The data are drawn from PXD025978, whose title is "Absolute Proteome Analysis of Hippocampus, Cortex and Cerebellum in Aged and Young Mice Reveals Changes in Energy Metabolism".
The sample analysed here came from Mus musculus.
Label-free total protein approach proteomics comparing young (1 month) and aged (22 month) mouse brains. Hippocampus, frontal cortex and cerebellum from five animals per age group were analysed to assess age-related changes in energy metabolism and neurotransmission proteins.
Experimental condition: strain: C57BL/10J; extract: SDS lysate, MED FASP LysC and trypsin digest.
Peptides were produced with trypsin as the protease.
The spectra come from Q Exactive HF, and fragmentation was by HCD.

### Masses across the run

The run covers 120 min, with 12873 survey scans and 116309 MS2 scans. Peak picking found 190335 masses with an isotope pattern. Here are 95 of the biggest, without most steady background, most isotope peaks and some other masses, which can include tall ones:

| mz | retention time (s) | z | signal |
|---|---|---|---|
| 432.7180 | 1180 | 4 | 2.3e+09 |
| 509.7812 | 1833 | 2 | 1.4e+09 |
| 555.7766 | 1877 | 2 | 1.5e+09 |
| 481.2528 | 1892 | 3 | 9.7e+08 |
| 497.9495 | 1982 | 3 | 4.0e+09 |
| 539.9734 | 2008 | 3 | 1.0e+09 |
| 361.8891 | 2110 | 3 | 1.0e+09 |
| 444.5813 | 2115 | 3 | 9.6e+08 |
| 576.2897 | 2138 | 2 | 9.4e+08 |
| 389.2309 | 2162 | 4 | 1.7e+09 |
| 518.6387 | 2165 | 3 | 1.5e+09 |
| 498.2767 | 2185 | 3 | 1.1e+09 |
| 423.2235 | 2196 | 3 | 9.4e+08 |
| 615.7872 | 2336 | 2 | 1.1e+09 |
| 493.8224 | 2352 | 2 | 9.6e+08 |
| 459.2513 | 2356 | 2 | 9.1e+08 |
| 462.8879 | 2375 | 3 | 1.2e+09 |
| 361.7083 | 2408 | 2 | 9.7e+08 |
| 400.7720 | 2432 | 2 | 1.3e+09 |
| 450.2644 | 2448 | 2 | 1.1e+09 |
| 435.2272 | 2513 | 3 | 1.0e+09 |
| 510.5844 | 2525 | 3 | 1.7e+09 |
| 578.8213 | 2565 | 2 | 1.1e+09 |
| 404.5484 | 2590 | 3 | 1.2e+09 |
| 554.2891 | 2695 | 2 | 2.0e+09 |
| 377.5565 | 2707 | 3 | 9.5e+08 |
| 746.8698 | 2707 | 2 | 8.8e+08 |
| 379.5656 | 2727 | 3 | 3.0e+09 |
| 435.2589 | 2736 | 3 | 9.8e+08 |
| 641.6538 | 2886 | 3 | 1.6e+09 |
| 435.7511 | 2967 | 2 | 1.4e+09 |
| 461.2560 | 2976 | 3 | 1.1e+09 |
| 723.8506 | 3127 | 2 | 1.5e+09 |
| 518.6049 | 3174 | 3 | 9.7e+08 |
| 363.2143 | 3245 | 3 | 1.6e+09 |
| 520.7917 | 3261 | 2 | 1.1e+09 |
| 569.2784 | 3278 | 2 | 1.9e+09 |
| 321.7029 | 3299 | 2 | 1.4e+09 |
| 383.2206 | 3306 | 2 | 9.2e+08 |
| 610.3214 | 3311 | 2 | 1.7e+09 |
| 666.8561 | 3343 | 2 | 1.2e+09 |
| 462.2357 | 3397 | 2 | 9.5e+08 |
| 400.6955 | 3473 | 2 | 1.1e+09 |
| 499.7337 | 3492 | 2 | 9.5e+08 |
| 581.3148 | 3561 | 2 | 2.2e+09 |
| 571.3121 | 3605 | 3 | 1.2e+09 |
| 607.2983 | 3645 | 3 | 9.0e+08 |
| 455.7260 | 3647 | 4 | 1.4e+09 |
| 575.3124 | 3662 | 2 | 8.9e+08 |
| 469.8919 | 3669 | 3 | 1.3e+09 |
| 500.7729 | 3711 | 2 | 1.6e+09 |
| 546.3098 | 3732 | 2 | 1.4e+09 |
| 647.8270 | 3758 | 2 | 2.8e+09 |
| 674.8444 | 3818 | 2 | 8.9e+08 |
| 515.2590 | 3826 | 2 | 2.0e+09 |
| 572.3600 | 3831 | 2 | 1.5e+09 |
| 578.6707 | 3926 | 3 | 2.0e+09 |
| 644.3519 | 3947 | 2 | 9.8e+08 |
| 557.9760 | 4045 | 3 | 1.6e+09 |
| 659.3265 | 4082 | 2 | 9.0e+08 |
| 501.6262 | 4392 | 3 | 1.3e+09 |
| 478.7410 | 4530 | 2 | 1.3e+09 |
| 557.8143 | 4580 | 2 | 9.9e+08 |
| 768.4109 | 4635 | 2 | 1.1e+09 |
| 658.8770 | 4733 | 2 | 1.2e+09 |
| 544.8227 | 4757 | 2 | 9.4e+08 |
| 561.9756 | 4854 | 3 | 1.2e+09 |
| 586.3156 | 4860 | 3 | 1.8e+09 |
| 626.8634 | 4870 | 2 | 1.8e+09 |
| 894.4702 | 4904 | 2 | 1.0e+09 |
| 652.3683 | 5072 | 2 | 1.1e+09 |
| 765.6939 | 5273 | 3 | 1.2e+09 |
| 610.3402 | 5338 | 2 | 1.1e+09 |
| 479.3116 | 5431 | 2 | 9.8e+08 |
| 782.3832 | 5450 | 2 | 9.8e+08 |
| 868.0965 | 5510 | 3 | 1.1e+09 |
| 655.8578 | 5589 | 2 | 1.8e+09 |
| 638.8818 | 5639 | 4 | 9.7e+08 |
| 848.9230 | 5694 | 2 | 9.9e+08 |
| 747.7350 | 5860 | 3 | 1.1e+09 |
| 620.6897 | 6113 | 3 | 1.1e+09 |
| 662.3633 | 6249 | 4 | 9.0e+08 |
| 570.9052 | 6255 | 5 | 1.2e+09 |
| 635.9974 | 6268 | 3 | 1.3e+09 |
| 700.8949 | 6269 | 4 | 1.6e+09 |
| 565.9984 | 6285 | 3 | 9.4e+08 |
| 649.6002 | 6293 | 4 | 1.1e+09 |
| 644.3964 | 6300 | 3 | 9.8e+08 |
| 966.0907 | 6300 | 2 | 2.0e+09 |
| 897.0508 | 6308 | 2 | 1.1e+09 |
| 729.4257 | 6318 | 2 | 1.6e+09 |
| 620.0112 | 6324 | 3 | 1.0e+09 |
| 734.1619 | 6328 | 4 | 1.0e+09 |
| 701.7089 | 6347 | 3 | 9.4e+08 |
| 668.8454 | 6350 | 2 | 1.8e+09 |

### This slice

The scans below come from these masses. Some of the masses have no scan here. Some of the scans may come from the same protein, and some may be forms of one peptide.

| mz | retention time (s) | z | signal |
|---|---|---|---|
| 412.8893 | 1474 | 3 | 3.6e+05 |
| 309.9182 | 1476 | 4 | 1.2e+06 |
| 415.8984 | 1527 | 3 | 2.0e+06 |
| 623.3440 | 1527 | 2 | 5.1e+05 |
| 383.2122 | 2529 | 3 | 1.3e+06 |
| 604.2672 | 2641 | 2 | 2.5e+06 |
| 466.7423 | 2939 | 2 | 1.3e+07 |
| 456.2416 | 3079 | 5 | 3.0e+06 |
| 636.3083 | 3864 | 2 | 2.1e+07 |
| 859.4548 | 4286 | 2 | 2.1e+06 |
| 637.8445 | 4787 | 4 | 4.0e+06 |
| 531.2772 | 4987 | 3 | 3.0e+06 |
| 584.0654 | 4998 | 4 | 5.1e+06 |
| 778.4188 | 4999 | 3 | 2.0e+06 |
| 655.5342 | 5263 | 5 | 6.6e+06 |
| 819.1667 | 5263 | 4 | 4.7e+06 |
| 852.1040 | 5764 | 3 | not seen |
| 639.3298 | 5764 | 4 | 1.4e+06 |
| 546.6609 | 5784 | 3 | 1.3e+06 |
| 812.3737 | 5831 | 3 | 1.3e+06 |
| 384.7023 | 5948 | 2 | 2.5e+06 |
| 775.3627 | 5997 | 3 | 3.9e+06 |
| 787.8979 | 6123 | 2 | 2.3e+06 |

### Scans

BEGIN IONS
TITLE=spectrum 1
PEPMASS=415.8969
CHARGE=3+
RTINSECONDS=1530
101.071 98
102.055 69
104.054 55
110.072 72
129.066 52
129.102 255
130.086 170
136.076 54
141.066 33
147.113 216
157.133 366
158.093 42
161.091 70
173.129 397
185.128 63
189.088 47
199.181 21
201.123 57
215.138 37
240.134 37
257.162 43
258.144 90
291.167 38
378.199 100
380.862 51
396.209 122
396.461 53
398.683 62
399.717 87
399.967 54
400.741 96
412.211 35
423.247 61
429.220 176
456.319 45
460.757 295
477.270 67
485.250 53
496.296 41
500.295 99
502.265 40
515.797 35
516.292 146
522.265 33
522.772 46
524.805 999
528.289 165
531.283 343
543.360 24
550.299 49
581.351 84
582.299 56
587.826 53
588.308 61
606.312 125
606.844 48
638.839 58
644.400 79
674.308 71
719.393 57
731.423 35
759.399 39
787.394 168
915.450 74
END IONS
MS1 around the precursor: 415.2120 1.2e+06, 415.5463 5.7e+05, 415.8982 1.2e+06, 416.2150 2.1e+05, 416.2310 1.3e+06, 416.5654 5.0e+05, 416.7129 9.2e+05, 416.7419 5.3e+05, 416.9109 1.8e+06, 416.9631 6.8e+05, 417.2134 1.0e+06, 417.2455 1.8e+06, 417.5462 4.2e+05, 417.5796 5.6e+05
What it could be:
1) ALSEERTAIQK	0.90
Source protein: General vesicular transport factor p115 (Uso1, Q9Z1Z0)
Explained peaks: {"y1": 147.113, "y7^2+": 423.247, "y9^2+": 531.283, "y10^2+": 587.826, "b2": 185.128, "b7": 787.394, "y1-18": 129.102, "y1-17": 130.086, "y2-18": 257.162, "y2-17": 258.144, "y9-17^2+": 522.772, "a2": 157.133, "a7": 759.399, "immonium Q": 101.071, "immonium E": 102.055}

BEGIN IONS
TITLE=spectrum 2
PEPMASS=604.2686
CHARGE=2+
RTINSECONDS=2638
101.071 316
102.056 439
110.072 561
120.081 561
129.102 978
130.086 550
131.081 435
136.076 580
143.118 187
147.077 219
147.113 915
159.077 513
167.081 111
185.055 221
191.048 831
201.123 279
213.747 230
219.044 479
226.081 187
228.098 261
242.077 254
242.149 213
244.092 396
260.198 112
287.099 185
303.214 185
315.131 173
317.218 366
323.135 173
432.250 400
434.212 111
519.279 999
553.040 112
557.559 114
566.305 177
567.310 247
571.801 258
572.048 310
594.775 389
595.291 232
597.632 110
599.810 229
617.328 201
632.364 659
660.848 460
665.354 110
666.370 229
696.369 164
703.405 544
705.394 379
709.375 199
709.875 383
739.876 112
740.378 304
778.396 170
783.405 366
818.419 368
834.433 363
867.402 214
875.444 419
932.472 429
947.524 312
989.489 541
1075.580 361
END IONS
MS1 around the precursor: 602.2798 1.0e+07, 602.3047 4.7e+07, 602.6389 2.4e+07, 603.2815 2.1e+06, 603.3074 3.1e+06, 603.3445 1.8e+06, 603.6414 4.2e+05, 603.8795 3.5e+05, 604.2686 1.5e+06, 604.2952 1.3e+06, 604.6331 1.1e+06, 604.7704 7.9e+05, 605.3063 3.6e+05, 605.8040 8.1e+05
What it could be:
1) DCGGGDALSN(deam)GIK	0.99
Source protein: Oxysterol-binding protein-related protein 1 (Osbpl1a, Q91XL9)
Explained peaks: {"y1": 147.113, "y2": 260.198, "y3": 317.218, "y4": 432.250, "y5": 519.279, "y6": 632.364, "y7": 703.405, "y8": 818.419, "y9": 875.444, "y10": 932.472, "y11": 989.489, "b2": 219.044, "y1-18": 129.102, "y1-17": 130.086, "a2": 191.048, "int(GDA)": 244.092, "int(GGGD)": 287.099}

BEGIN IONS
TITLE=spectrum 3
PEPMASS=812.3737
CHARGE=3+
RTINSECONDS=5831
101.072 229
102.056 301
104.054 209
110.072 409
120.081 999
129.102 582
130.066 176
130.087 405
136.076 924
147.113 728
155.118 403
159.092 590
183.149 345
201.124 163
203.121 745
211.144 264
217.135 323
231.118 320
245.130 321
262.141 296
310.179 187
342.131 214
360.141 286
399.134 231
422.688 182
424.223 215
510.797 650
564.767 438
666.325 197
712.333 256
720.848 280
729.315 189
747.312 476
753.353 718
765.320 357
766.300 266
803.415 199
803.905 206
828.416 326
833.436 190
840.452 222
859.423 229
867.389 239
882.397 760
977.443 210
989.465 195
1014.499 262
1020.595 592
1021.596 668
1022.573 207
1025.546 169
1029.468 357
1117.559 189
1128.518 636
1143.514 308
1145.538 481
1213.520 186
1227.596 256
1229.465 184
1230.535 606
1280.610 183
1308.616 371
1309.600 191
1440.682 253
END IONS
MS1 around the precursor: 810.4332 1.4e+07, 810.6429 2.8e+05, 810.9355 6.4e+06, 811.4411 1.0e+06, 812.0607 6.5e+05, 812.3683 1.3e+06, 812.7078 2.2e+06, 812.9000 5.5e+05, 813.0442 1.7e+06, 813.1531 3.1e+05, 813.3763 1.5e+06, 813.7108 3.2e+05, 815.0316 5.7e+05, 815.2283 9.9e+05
What it could be:
1) VMPFSTACGTPLSNFESNQNYK	0.99
Source protein: Isoleucine--tRNA ligase, cytoplasmic (Iars1, Q8BU30)
Explained peaks: {"y1": 147.113, "y2": 310.179, "y3": 424.223, "y5": 666.325, "y6": 753.353, "y7": 882.397, "y8": 1029.468, "y9": 1143.514, "y10": 1230.535, "y12": 1440.682, "y12^2+": 720.848, "b2": 231.118, "y1-18": 129.102, "y1-17": 130.087, "y10-17": 1213.520, "y12-17^2+": 712.333, "b10-18": 977.443, "a2": 203.121, "immonium Q": 101.072, "immonium E": 102.056, "immonium M": 104.054, "immonium F": 120.081, "immonium Y": 136.076}

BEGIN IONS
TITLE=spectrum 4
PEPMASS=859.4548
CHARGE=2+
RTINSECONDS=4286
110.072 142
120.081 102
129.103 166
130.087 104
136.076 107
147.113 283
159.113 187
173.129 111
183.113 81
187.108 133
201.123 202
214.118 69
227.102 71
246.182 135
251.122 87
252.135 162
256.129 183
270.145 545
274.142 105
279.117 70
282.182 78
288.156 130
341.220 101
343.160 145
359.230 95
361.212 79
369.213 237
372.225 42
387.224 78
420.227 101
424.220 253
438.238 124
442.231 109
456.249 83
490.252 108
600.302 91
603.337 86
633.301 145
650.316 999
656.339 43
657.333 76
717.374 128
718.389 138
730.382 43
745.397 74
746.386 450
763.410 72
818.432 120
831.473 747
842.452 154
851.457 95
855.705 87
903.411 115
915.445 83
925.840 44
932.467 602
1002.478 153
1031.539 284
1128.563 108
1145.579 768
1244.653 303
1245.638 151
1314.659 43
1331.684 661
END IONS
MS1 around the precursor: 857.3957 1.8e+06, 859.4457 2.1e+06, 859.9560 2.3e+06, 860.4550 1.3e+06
What it could be:
1) ISSVSVNVNTNLEDVK	0.99
Source protein: Solute carrier family 26 member 6 (Slc26a6, Q8CIW6)
Explained peaks: {"y1": 147.113, "y2": 246.182, "y3": 361.212, "y4": 490.252, "y5": 603.337, "y6": 717.374, "y7": 818.432, "y8": 932.467, "y9": 1031.539, "y10": 1145.579, "y11": 1244.653, "y12": 1331.684, "b2": 201.123, "b3": 288.156, "b4": 387.224, "y1-18": 129.103, "y1-17": 130.087, "y8-17": 915.445, "y10-17": 1128.563, "y12-17": 1314.659, "y12-18^2+": 657.333, "b2-18": 183.113, "b3-18": 270.145, "b4-18": 369.213, "b5-18": 456.249, "a2": 173.129, "a4": 359.230, "int(SV-28)": 159.113, "int(SV)": 187.108, "int(VN)": 214.118, "int(SSV-18)": 256.129, "int(SSV)": 274.142}

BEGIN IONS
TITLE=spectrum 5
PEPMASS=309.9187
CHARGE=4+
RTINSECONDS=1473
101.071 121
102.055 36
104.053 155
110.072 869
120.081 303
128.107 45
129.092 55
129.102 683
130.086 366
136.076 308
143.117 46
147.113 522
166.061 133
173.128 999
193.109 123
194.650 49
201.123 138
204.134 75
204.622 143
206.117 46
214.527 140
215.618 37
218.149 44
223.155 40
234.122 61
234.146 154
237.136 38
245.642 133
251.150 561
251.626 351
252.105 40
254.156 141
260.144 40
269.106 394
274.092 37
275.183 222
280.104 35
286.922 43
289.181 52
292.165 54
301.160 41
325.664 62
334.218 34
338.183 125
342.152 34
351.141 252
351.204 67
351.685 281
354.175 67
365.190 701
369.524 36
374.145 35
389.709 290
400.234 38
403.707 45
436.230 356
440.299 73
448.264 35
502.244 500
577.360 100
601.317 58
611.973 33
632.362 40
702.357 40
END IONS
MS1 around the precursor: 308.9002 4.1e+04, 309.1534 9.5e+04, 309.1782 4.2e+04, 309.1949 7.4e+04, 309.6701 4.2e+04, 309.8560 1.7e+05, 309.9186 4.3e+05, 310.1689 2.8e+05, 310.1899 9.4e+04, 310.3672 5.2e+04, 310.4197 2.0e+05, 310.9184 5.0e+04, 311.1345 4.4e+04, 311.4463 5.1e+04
What it could be:
1) IHNAVTVHMSK	0.99
Source protein: Protein PALS1 (Pals1, Q9JLB2)
Explained peaks: {"y1": 147.113, "y2": 234.146, "y4": 502.244, "y4^2+": 251.626, "y5": 601.317, "y5^2+": 301.160, "y6": 702.357, "y6^2+": 351.685, "b2": 251.150, "b3": 365.190, "b4": 436.230, "y1-18": 129.102, "y1-17": 130.086, "a2": 223.155, "int(VT-28)": 173.128, "int(VT)": 201.123, "int(VH)": 237.136, "int(HM)": 269.106, "int(TVH)": 338.183, "immonium M": 104.053, "immonium H": 110.072}

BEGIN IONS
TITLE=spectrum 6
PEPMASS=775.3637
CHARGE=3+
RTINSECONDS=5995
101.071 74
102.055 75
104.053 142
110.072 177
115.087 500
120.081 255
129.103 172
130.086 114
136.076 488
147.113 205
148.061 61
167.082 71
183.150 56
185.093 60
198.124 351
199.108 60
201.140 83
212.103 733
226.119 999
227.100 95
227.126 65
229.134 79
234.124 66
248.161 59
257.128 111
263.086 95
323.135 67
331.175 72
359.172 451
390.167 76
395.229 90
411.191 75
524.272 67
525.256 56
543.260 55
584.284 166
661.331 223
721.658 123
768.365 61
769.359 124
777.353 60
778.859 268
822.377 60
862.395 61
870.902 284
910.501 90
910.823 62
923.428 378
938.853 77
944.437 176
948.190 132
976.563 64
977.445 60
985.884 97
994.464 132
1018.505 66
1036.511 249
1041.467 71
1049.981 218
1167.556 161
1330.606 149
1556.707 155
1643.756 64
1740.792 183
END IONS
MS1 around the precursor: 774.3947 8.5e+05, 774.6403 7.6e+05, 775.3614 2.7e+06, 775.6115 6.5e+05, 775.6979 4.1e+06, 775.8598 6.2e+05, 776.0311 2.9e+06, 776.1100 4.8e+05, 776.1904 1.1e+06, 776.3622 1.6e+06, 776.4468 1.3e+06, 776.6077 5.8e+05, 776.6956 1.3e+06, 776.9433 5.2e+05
What it could be:
1) PQPNFPSPEYMIFDHEFTK	0.99
Source protein: General vesicular transport factor p115 (Uso1, Q9Z1Z0)
Explained peaks: {"y1": 147.113, "y2": 248.161, "y3": 395.229, "y4": 524.272, "y5": 661.331, "y7": 923.428, "y8": 1036.511, "y9": 1167.556, "y10": 1330.606, "y12": 1556.707, "y12^2+": 778.859, "y13": 1643.756, "y13^2+": 822.377, "y14": 1740.792, "y14^2+": 870.902, "y15^2+": 944.437, "y17^2+": 1049.981, "b2": 226.119, "b5": 584.284, "b7": 768.365, "b9": 994.464, "y1-18": 129.103, "y1-17": 130.086, "y8-18": 1018.505, "y14-17^2+": 862.395, "y17-17^2+": 1041.467, "b9-17": 977.445, "a2": 198.124, "prec-18^3+": 769.359, "int(PS-18)": 167.082, "int(PS)": 185.093, "int(PN)": 212.103, "int(PNF)": 359.172, "int(PEY)": 390.167, "int(PSPE)": 411.191, "int(PNFPS)": 543.260, "immonium Q": 101.071, "immonium E": 102.055, "immonium M": 104.053, "immonium H": 110.072, "immonium F": 120.081, "immonium Y": 136.076}

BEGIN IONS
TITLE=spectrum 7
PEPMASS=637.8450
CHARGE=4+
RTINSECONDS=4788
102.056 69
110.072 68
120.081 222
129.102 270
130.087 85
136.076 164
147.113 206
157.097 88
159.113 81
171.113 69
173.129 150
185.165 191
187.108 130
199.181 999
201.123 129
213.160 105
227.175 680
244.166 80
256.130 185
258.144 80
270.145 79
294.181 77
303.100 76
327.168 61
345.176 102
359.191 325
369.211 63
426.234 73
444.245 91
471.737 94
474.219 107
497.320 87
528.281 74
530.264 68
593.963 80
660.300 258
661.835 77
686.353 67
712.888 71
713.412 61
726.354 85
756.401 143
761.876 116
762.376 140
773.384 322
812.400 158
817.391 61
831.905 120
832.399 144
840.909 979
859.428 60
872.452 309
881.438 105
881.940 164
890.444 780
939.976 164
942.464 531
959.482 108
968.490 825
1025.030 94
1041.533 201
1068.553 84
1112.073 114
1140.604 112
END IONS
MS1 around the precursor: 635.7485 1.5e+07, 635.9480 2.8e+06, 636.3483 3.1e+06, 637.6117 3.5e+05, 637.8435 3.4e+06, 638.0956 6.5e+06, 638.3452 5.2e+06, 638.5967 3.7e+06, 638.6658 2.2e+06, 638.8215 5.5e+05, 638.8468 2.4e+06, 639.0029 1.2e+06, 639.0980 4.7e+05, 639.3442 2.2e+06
What it could be:
1) LLVSSIGVVGTAEQNRTHSASFFK	0.99
Source protein: D-dopachrome decarboxylase (Ddt, O35215)
Explained peaks: {"y1": 147.113, "y2": 294.181, "y4": 528.281, "y6": 686.353, "y11^2+": 661.835, "y12^2+": 726.354, "y13^2+": 761.876, "y14^2+": 812.400, "y15^2+": 840.909, "y16^2+": 890.444, "y16^3+": 593.963, "y17^2+": 939.976, "y18^2+": 968.490, "y19^2+": 1025.030, "y20^2+": 1068.553, "y21^2+": 1112.073, "b2": 227.175, "y1-18": 129.102, "y1-17": 130.087, "y4-17^2+": 256.130, "y15-18^2+": 831.905, "y15-17^2+": 832.399, "y16-18^2+": 881.438, "y18-18^2+": 959.482, "a2": 199.181, "int(GV)": 157.097, "int(VS-28)": 159.113, "int(IG)": 171.113, "int(SI-28)": 173.129, "int(LV-28)": 185.165, "int(VS)": 187.108, "int(SI)": 201.123, "int(LV)": 213.160, "int(SIG)": 258.144, "int(SSIG)": 345.176, "immonium E": 102.056, "immonium H": 110.072, "immonium F": 120.081, "y13^2+ iso1": 762.376, "y16-18^2+ iso1": 881.940}

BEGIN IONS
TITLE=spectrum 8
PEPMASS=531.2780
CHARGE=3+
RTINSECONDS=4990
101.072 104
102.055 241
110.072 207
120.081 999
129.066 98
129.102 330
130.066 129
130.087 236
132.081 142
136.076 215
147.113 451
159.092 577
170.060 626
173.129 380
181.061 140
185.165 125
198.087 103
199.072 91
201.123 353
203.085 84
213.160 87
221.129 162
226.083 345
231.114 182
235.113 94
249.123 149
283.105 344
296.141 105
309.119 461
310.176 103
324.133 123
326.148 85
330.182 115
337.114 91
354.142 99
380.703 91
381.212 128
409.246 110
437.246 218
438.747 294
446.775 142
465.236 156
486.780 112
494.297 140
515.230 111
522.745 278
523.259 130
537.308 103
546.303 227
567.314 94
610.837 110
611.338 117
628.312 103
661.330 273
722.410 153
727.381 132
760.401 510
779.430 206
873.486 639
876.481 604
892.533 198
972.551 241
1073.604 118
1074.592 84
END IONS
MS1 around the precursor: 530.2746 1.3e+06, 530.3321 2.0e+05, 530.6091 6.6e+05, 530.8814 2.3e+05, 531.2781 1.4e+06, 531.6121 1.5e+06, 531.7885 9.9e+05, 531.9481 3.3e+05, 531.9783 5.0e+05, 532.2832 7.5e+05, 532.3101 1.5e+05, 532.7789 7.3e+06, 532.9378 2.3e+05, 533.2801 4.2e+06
What it could be:
1) ENGAFTVLVDHYVK	0.99
Source protein: Isoleucine--tRNA ligase, cytoplasmic (Iars1, Q8BU30)
Explained peaks: {"y1": 147.113, "y3": 409.246, "y4": 546.303, "y5": 661.330, "y6": 760.401, "y6^2+": 380.703, "y7": 873.486, "y7^2+": 437.246, "y8": 972.551, "y8^2+": 486.780, "y9": 1073.604, "y9^2+": 537.308, "y10^2+": 610.837, "y1-18": 129.102, "y1-17": 130.087, "b2-18": 226.083, "b3-18": 283.105, "b4-18": 354.142, "a1": 102.055, "int(GA-28)": 101.072, "int(GA)": 129.066, "int(TV-28)": 173.129, "int(VL-28)": 185.165, "int(TV)": 201.123, "int(VL)": 213.160, "int(FT-28)": 221.129, "int(FT-18)": 231.114, "int(FT)": 249.123, "immonium H": 110.072, "immonium F": 120.081, "immonium Y": 136.076, "y10^2+ iso1": 611.338}
Looks chimeric with: WPGDILAYK/2 at m/z 531.79, with y2 310.176, y3 381.212, y4 494.297, y6 722.410, y7 779.430, y8 876.481

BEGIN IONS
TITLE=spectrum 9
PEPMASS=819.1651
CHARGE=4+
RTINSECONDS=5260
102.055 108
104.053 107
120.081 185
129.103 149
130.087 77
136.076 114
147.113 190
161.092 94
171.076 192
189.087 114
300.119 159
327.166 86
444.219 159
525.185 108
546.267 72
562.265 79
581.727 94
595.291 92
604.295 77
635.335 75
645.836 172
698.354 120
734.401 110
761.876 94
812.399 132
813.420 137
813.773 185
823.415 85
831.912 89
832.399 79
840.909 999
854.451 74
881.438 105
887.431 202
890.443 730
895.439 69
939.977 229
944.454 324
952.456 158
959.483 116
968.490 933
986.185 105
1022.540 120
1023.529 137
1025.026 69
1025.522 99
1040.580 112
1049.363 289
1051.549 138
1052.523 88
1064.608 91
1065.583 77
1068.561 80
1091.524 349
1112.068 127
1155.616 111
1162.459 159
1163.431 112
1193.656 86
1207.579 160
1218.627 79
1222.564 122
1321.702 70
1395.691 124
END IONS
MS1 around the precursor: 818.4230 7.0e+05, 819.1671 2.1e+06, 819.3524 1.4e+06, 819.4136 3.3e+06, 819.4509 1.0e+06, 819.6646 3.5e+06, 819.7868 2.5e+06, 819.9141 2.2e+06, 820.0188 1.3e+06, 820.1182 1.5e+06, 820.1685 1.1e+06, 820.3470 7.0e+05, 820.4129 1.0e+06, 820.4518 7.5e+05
Compared with scan 7, this peptide measures about 725.28 Da heavier. The peaks in common include scan 7's y13^2+, y14^2+, y15^2+, y16^2+, y17^2+, y18^2+, y19^2+ and y21^2+. Moved by the same mass: that scan's b2 to 952.456 (b9 here).
What it could be:
1) STEPCAHLLVSSIGVVGTAEQNRTHSASFFK	0.90
Source protein: D-dopachrome decarboxylase (Ddt, O35215)
Explained peaks: {"y1": 147.113, "y7": 823.415, "y13^2+": 761.876, "y14^2+": 812.399, "y15^2+": 840.909, "y16^2+": 890.443, "y17^2+": 939.977, "y18^2+": 968.490, "y19^2+": 1025.026, "y21^2+": 1112.068, "y28^3+": 986.185, "b2": 189.087, "b9": 952.456, "b14": 1395.691, "b14^2+": 698.354, "y1-18": 129.103, "y1-17": 130.087, "y15-18^2+": 831.912, "y15-17^2+": 832.399, "y16-18^2+": 881.438, "y18-18^2+": 959.483, "b2-18": 171.076, "b3-18": 300.119, "b12-18": 1207.579, "b12-18^2+": 604.295, "a2": 161.092, "int(PCAHLL)": 635.335, "immonium E": 102.055, "immonium F": 120.081, "y19^2+ iso1": 1025.522}

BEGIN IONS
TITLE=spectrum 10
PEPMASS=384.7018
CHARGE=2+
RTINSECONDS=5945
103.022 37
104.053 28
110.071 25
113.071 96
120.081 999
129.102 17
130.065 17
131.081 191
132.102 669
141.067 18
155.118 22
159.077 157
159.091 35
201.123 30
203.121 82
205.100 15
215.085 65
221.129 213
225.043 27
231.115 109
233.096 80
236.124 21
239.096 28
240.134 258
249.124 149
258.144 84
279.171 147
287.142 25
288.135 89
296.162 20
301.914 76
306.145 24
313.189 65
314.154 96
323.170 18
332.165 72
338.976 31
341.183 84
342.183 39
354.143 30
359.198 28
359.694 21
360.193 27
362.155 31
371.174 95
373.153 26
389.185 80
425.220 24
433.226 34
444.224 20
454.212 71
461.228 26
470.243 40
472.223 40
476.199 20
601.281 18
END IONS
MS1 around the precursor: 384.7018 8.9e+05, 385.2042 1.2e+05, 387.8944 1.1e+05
What it could be:
1) GTVMTFL	0.95
Source protein: D-dopachrome decarboxylase (Ddt, O35215)
Explained peaks: {"y1": 132.102, "y2": 279.171, "b2": 159.077, "b3": 258.144, "b4": 389.185, "b2-18": 141.067, "b3-18": 240.134, "b4-18": 371.174, "b5-18": 472.223, "a2": 131.081, "int(TV)": 201.123, "int(VM-28)": 203.121, "int(MT-28)": 205.100, "int(MT-18)": 215.085, "int(TF-28)": 221.129, "int(VM)": 231.115, "int(MT)": 233.096, "int(TF)": 249.124, "int(TVM-18)": 314.154, "int(TVM)": 332.165, "immonium M": 104.053, "immonium F": 120.081}

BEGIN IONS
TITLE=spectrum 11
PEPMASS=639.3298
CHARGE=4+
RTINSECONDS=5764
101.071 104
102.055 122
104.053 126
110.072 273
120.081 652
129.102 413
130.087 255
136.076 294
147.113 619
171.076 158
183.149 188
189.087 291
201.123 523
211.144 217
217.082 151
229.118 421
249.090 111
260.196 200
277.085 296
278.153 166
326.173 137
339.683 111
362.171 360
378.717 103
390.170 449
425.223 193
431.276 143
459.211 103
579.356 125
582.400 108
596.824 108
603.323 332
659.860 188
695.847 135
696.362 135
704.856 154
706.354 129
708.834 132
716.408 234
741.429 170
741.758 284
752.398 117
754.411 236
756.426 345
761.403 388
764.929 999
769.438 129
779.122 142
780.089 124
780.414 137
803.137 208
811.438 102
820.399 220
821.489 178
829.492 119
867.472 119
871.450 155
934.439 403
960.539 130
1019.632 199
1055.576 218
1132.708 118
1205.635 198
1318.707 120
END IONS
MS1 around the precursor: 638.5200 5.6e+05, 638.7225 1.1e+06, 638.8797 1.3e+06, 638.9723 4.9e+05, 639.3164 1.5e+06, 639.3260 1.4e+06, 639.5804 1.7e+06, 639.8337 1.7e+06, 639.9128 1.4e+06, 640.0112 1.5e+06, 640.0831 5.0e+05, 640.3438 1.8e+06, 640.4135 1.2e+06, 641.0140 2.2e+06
What it could be:
1) SEGRYLNNVIESHTDFIFATIK	0.99
Source protein: Isoleucine--tRNA ligase, cytoplasmic (Iars1, Q8BU30)
Explained peaks: {"y1": 147.113, "y2": 260.196, "y5": 579.356, "y9": 1055.576, "y10^2+": 596.824, "y12^2+": 704.856, "y13^2+": 761.403, "y20^3+": 780.089, "b2": 217.082, "b6": 706.354, "b7": 820.399, "b8": 934.439, "y1-18": 129.102, "y1-17": 130.087, "y7-18": 821.489, "y12-18^2+": 695.847, "y13-18^2+": 752.398, "b8-17^2+": 459.211, "a2": 189.087, "immonium E": 102.055, "immonium H": 110.072, "immonium F": 120.081, "immonium Y": 136.076}

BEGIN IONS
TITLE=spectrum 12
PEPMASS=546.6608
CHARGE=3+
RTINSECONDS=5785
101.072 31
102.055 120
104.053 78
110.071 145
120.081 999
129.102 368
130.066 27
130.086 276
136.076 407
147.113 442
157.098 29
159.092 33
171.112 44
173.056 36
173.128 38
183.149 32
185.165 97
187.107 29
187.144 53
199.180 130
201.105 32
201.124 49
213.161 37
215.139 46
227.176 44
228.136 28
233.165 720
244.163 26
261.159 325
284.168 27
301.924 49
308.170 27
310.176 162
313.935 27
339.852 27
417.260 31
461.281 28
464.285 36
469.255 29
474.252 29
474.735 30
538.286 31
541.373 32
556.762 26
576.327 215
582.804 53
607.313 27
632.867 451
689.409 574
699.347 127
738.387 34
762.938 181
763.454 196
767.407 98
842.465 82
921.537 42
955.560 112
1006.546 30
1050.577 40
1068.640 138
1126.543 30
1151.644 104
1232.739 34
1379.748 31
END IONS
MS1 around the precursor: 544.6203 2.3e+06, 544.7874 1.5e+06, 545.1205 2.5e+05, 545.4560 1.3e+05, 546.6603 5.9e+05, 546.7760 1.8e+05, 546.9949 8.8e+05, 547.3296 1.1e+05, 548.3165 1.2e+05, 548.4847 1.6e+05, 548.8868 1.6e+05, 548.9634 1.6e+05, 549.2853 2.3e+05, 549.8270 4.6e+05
What it could be:
1) LFILTEARLSALYK	0.99
Source protein: Isoleucine--tRNA ligase, cytoplasmic (Iars1, Q8BU30)
Explained peaks: {"y1": 147.113, "y2": 310.176, "y8^2+": 461.281, "y10": 1151.644, "y10^2+": 576.327, "y11^2+": 632.867, "y12^2+": 689.409, "y13^2+": 762.938, "b2": 261.159, "y1-18": 129.102, "y1-17": 130.086, "a2": 233.165, "int(LS-28)": 173.128, "int(LT-28)": 187.144, "int(IL-28)": 199.180, "int(LS)": 201.124, "int(LT)": 215.139, "int(IL)": 227.176, "immonium E": 102.055, "immonium F": 120.081, "immonium Y": 136.076}

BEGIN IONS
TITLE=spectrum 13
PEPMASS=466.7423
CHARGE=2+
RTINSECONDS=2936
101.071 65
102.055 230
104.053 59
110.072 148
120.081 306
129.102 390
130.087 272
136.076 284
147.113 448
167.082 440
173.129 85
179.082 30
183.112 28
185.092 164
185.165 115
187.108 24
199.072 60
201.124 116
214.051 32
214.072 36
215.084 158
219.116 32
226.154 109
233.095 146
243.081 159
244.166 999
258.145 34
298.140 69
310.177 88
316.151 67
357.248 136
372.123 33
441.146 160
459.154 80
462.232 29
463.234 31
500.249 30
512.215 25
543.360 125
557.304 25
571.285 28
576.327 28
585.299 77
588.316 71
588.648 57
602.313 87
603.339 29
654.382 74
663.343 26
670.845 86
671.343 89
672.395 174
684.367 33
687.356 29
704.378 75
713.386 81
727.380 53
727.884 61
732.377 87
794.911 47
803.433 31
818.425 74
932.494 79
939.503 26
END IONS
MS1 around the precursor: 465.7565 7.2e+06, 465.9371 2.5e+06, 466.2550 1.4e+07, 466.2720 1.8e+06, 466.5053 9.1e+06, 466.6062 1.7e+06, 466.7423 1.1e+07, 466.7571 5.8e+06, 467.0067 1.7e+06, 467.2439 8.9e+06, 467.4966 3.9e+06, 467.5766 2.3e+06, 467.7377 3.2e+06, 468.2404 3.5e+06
What it could be:
1) EMESVIPK	0.99
Source protein: Oxysterol-binding protein-related protein 1 (Osbpl1a, Q91XL9)
Explained peaks: {"y1": 147.113, "y2": 244.166, "y3": 357.248, "y6": 672.395, "y7": 803.433, "y1-18": 129.102, "y1-17": 130.087, "y2-18": 226.154, "y6-18": 654.382, "b2-18": 243.081, "b3-18": 372.123, "b4-18": 459.154, "a1": 102.055, "a2": 233.095, "int(SV)": 187.108, "int(ESV-18)": 298.140, "int(ESV)": 316.151, "immonium M": 104.053}
Looks chimeric with: VEDRAIFVTDRHLYK/4 at m/z 466.25, with y2 310.177, b4 500.249, b5 571.285, b6 684.367, y7 932.494

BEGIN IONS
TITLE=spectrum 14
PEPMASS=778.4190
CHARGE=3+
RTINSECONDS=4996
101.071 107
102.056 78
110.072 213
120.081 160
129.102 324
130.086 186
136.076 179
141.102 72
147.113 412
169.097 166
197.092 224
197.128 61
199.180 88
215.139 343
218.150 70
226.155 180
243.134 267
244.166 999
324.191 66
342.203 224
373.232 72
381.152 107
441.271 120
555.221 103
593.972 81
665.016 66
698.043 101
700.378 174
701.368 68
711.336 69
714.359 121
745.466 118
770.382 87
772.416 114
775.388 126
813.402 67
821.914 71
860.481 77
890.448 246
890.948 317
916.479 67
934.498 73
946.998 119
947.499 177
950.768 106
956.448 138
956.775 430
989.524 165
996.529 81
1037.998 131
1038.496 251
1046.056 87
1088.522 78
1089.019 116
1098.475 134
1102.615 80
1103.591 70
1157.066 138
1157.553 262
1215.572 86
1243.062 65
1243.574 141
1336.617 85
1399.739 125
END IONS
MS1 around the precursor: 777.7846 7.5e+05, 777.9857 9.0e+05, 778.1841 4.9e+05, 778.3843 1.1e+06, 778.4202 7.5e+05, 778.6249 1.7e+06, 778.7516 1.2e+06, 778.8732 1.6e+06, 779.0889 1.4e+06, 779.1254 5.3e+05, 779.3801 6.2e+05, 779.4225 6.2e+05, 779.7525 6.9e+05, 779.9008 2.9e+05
What it could be:
1) EIVVIHQDPEALEDIRSLEK	0.99
Source protein: Isoleucine--tRNA ligase, cytoplasmic (Iars1, Q8BU30)
Explained peaks: {"y1": 147.113, "y6": 745.466, "y6^2+": 373.232, "y7": 860.481, "y8": 989.524, "y9": 1102.615, "y12": 1399.739, "y12^2+": 700.378, "y14^2+": 821.914, "y15^2+": 890.448, "y16^2+": 946.998, "y17^2+": 996.529, "y18^2+": 1046.056, "b2": 243.134, "b3": 342.203, "b4": 441.271, "b8": 934.498, "y1-18": 129.102, "y1-17": 130.086, "y14-17^2+": 813.402, "b3-18": 324.191, "b8-18": 916.479, "a1": 102.056, "a2": 215.139, "prec-18^3+": 772.416, "int(HQD)": 381.152, "immonium Q": 101.071, "immonium H": 110.072, "y15^2+ iso1": 890.948, "y16^2+ iso1": 947.499}

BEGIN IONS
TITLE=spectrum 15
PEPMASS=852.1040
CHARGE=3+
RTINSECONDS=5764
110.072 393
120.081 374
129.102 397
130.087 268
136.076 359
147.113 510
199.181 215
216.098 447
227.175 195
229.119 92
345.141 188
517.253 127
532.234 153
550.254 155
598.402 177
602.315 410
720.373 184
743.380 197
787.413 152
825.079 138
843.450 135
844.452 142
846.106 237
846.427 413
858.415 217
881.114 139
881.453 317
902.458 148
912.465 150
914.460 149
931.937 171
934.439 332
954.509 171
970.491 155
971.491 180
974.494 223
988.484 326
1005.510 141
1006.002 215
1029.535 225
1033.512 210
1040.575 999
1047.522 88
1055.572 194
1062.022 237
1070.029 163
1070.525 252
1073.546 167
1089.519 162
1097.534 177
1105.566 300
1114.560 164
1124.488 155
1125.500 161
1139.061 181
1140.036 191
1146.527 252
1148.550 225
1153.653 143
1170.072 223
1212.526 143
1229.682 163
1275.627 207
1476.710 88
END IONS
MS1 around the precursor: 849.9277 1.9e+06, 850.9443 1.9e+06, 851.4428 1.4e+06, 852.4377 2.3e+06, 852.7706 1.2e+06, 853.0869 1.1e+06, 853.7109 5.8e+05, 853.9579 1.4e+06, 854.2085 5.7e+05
The same neutral mass as scan 11, in a different charge state and at about the same time. Recurring here: scan 11's b8, y1 and y9.
What it could be:
1) SEGRYLNNVIESHTDFIFATIK	0.90
Source protein: Isoleucine--tRNA ligase, cytoplasmic (Iars1, Q8BU30)
Explained peaks: {"y1": 147.113, "y9": 1055.572, "b8": 934.439, "b9": 1033.512, "b9^2+": 517.253, "b11": 1275.627, "b15^2+": 858.415, "b16^2+": 931.937, "b17^2+": 988.484, "b18^2+": 1062.022, "b19^2+": 1097.534, "y1-18": 129.102, "y1-17": 130.087, "b20-18^2+": 1139.061, "a9": 1005.510, "prec-18^3+": 846.106, "prec-17^3+": 846.427, "immonium H": 110.072, "immonium F": 120.081, "immonium Y": 136.076}

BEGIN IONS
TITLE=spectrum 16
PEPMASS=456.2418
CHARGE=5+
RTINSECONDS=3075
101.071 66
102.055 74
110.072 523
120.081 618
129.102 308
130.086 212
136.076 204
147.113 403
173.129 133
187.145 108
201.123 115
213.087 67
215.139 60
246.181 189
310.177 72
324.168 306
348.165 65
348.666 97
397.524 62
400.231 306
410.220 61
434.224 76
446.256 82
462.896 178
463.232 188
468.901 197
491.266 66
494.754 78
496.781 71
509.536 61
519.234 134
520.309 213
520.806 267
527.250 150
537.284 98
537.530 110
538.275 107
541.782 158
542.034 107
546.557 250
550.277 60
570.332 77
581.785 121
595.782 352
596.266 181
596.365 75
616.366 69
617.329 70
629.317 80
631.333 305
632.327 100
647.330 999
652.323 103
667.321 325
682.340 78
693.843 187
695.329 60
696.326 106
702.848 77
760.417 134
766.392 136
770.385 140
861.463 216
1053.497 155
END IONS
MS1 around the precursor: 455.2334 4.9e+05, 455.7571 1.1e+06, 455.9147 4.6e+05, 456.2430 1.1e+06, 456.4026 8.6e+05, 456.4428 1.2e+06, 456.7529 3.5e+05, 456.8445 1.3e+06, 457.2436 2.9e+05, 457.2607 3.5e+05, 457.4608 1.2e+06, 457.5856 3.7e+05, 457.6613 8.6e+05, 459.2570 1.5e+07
What it could be:
1) ISDLHRESIDHLTIPSRCGK	0.90
Source protein: Isoleucine--tRNA ligase, cytoplasmic (Iars1, Q8BU30)
Explained peaks: {"y1": 147.113, "y5": 550.277, "y6": 647.330, "y6^2+": 324.168, "y7": 760.417, "y8": 861.463, "b2": 201.123, "b11^2+": 652.323, "y1-18": 129.102, "y1-17": 130.086, "y6-18": 629.317, "a2": 173.129, "immonium E": 102.055, "immonium H": 110.072}

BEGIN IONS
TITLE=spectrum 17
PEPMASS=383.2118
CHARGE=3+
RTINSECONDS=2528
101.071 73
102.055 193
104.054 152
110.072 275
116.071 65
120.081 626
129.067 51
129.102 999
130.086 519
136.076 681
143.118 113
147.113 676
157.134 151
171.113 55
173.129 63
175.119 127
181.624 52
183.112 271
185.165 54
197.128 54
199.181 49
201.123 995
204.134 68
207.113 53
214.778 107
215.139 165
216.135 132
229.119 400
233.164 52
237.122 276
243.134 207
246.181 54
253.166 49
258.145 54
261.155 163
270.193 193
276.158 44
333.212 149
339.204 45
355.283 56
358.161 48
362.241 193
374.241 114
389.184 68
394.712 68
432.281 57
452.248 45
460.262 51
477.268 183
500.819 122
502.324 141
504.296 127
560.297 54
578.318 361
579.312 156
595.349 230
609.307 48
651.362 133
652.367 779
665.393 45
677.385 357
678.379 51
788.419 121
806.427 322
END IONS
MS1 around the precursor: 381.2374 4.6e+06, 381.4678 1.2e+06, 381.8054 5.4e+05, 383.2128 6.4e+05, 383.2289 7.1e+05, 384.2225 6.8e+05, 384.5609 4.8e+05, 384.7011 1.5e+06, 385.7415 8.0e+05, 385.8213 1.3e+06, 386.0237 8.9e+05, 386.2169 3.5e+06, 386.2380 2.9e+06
What it could be:
1) LDLEVTDSKK	0.99
Source protein: General vesicular transport factor p115 (Uso1, Q9Z1Z0)
Explained peaks: {"y1": 147.113, "y3": 362.241, "y3^2+": 181.624, "y4": 477.268, "y5": 578.318, "y6": 677.385, "y7": 806.427, "y8^2+": 460.262, "b2": 229.119, "y1-18": 129.102, "y1-17": 130.086, "y7-18": 788.419, "y7-18^2+": 394.712, "a2": 201.123, "int(DLE)": 358.161, "immonium E": 102.055}

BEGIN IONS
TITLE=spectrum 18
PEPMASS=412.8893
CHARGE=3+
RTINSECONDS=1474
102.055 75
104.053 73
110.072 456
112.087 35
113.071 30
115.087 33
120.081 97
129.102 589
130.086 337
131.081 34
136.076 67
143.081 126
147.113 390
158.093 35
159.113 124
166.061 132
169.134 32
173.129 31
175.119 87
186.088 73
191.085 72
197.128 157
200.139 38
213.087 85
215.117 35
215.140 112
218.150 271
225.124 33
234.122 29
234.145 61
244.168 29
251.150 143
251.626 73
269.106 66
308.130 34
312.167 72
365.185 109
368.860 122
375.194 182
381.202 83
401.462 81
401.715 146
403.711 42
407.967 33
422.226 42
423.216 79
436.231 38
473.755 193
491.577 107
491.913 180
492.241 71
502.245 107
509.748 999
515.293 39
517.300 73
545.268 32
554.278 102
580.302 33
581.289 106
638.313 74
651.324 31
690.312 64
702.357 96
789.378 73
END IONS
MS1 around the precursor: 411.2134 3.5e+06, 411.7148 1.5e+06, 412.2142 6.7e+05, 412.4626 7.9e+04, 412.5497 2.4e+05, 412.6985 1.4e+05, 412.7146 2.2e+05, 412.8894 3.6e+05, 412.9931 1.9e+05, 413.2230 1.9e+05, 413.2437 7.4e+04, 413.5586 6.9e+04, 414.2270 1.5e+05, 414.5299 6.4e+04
The same neutral mass as scan 5, in a different charge state and at about the same time. The peaks in common include that scan's b2, b4, y1, y2, y4, y4^2+ and y6.
What it could be:
1) IHNAVTVHMSK	0.99
Source protein: Protein PALS1 (Pals1, Q9JLB2)
Explained peaks: {"y1": 147.113, "y2": 234.145, "y3": 365.185, "y4": 502.245, "y4^2+": 251.626, "y6": 702.357, "y10^3+": 375.194, "b2": 251.150, "b4": 436.231, "y1-18": 129.102, "y1-17": 130.086, "immonium M": 104.053, "immonium H": 110.072}

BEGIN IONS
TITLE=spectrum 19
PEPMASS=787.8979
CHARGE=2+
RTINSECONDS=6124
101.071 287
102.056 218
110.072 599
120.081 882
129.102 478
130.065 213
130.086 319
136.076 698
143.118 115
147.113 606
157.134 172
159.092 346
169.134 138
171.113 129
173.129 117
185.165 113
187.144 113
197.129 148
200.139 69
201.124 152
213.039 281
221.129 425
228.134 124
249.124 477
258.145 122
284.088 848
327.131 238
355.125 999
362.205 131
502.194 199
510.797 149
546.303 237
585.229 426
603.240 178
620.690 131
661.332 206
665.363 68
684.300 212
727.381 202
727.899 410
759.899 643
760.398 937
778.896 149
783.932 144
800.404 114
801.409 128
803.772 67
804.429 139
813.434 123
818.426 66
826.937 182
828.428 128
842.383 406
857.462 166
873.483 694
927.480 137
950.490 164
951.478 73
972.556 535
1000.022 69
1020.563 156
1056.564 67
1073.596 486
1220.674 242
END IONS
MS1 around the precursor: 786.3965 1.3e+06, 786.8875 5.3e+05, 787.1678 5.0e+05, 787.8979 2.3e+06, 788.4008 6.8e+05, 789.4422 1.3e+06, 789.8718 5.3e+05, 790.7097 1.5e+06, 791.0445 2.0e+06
Compared with scan 8, the neutral mass is about 17.03 Da lighter. The peaks in common include scan 8's y1, y4, y5, y6, y7, y8 and y9.
What it could be:
1) EN(-nh3)GAFTVLVDHYVK	0.70
2) another sequence or form	0.30
Source protein: Isoleucine--tRNA ligase, cytoplasmic (Iars1, Q8BU30), if the peptide is right
Explained peaks: {"y1": 147.113, "y4": 546.303, "y5": 661.332, "y6": 760.398, "y7": 873.483, "y8": 972.556, "y9": 1073.596, "y10": 1220.674, "b3": 284.088, "b4": 355.125, "b5": 502.194, "b6": 603.240, "y1-18": 129.102, "y1-17": 130.086, "y9-17": 1056.564, "b6-18": 585.229, "b7-18": 684.300, "a1": 102.056, "a4": 327.131, "prec-18^2+": 778.896, "int(TV-28)": 173.129, "int(TV)": 201.124, "int(FT-28)": 221.129, "int(FT)": 249.124, "immonium H": 110.072, "immonium F": 120.081, "immonium Y": 136.076}

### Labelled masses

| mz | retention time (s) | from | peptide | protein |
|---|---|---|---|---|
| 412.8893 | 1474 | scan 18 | IHNAVTVHMSK | Pals1 |
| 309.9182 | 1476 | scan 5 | IHNAVTVHMSK | Pals1 |
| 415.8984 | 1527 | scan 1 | ALSEERTAIQK | Uso1 |
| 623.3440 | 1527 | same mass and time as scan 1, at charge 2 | ALSEERTAIQK | Uso1 |
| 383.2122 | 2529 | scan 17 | LDLEVTDSKK | Uso1 |
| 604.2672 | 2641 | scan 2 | DCGGGDALSN(deam)GIK | Osbpl1a |
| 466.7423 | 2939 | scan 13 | EMESVIPK | Osbpl1a |
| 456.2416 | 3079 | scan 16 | ISDLHRESIDHLTIPSRCGK | Iars1 |
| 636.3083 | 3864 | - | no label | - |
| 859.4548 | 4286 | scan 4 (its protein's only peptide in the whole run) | ISSVSVNVNTNLEDVK | Slc26a6 (rests on one peptide) |
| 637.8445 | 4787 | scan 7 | LLVSSIGVVGTAEQNRTHSASFFK | Ddt |
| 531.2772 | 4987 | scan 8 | ENGAFTVLVDHYVK | Iars1 |
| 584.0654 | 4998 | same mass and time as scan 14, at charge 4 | EIVVIHQDPEALEDIRSLEK | Iars1 |
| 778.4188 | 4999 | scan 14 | EIVVIHQDPEALEDIRSLEK | Iars1 |
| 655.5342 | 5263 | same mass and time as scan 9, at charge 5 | STEPCAHLLVSSIGVVGTAEQNRTHSASFFK | Ddt |
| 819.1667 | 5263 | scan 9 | STEPCAHLLVSSIGVVGTAEQNRTHSASFFK | Ddt |
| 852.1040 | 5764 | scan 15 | SEGRYLNNVIESHTDFIFATIK | Iars1 |
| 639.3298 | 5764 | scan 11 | SEGRYLNNVIESHTDFIFATIK | Iars1 |
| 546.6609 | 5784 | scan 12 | LFILTEARLSALYK | Iars1 |
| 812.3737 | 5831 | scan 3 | VMPFSTACGTPLSNFESNQNYK | Iars1 |
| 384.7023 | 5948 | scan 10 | GTVMTFL | Ddt |
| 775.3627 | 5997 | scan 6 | PQPNFPSPEYMIFDHEFTK | Uso1 |
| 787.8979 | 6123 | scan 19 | EN(-nh3)GAFTVLVDHYVK (uncertain) | Iars1, if the peptide is right |

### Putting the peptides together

- Scans 1, 6 and 17: 3 peptides of General vesicular transport factor p115 (Uso1, Q9Z1Z0). These scans cover residues 597-615, 866-876 and 895-904 of its 959 residues.
- Scans 2 and 13: 2 peptides of Oxysterol-binding protein-related protein 1 (Osbpl1a, Q91XL9). These scans cover residues 519-531 and 862-869 of its 950 residues.
- Scans 3, 8, 11, 12, 14, 15 and 16: 6 peptides of Isoleucine--tRNA ligase, cytoplasmic (Iars1, Q8BU30). These scans cover residues 178-199, 255-268, 301-314, 495-514, 849-868 and 1017-1038 of its 1262 residues. Scan 19 may belong here too.
- Scans 7, 9 and 10: 3 peptides of D-dopachrome decarboxylase (Ddt, O35215). These scans cover residues 53-83 and 112-118 of its 118 residues.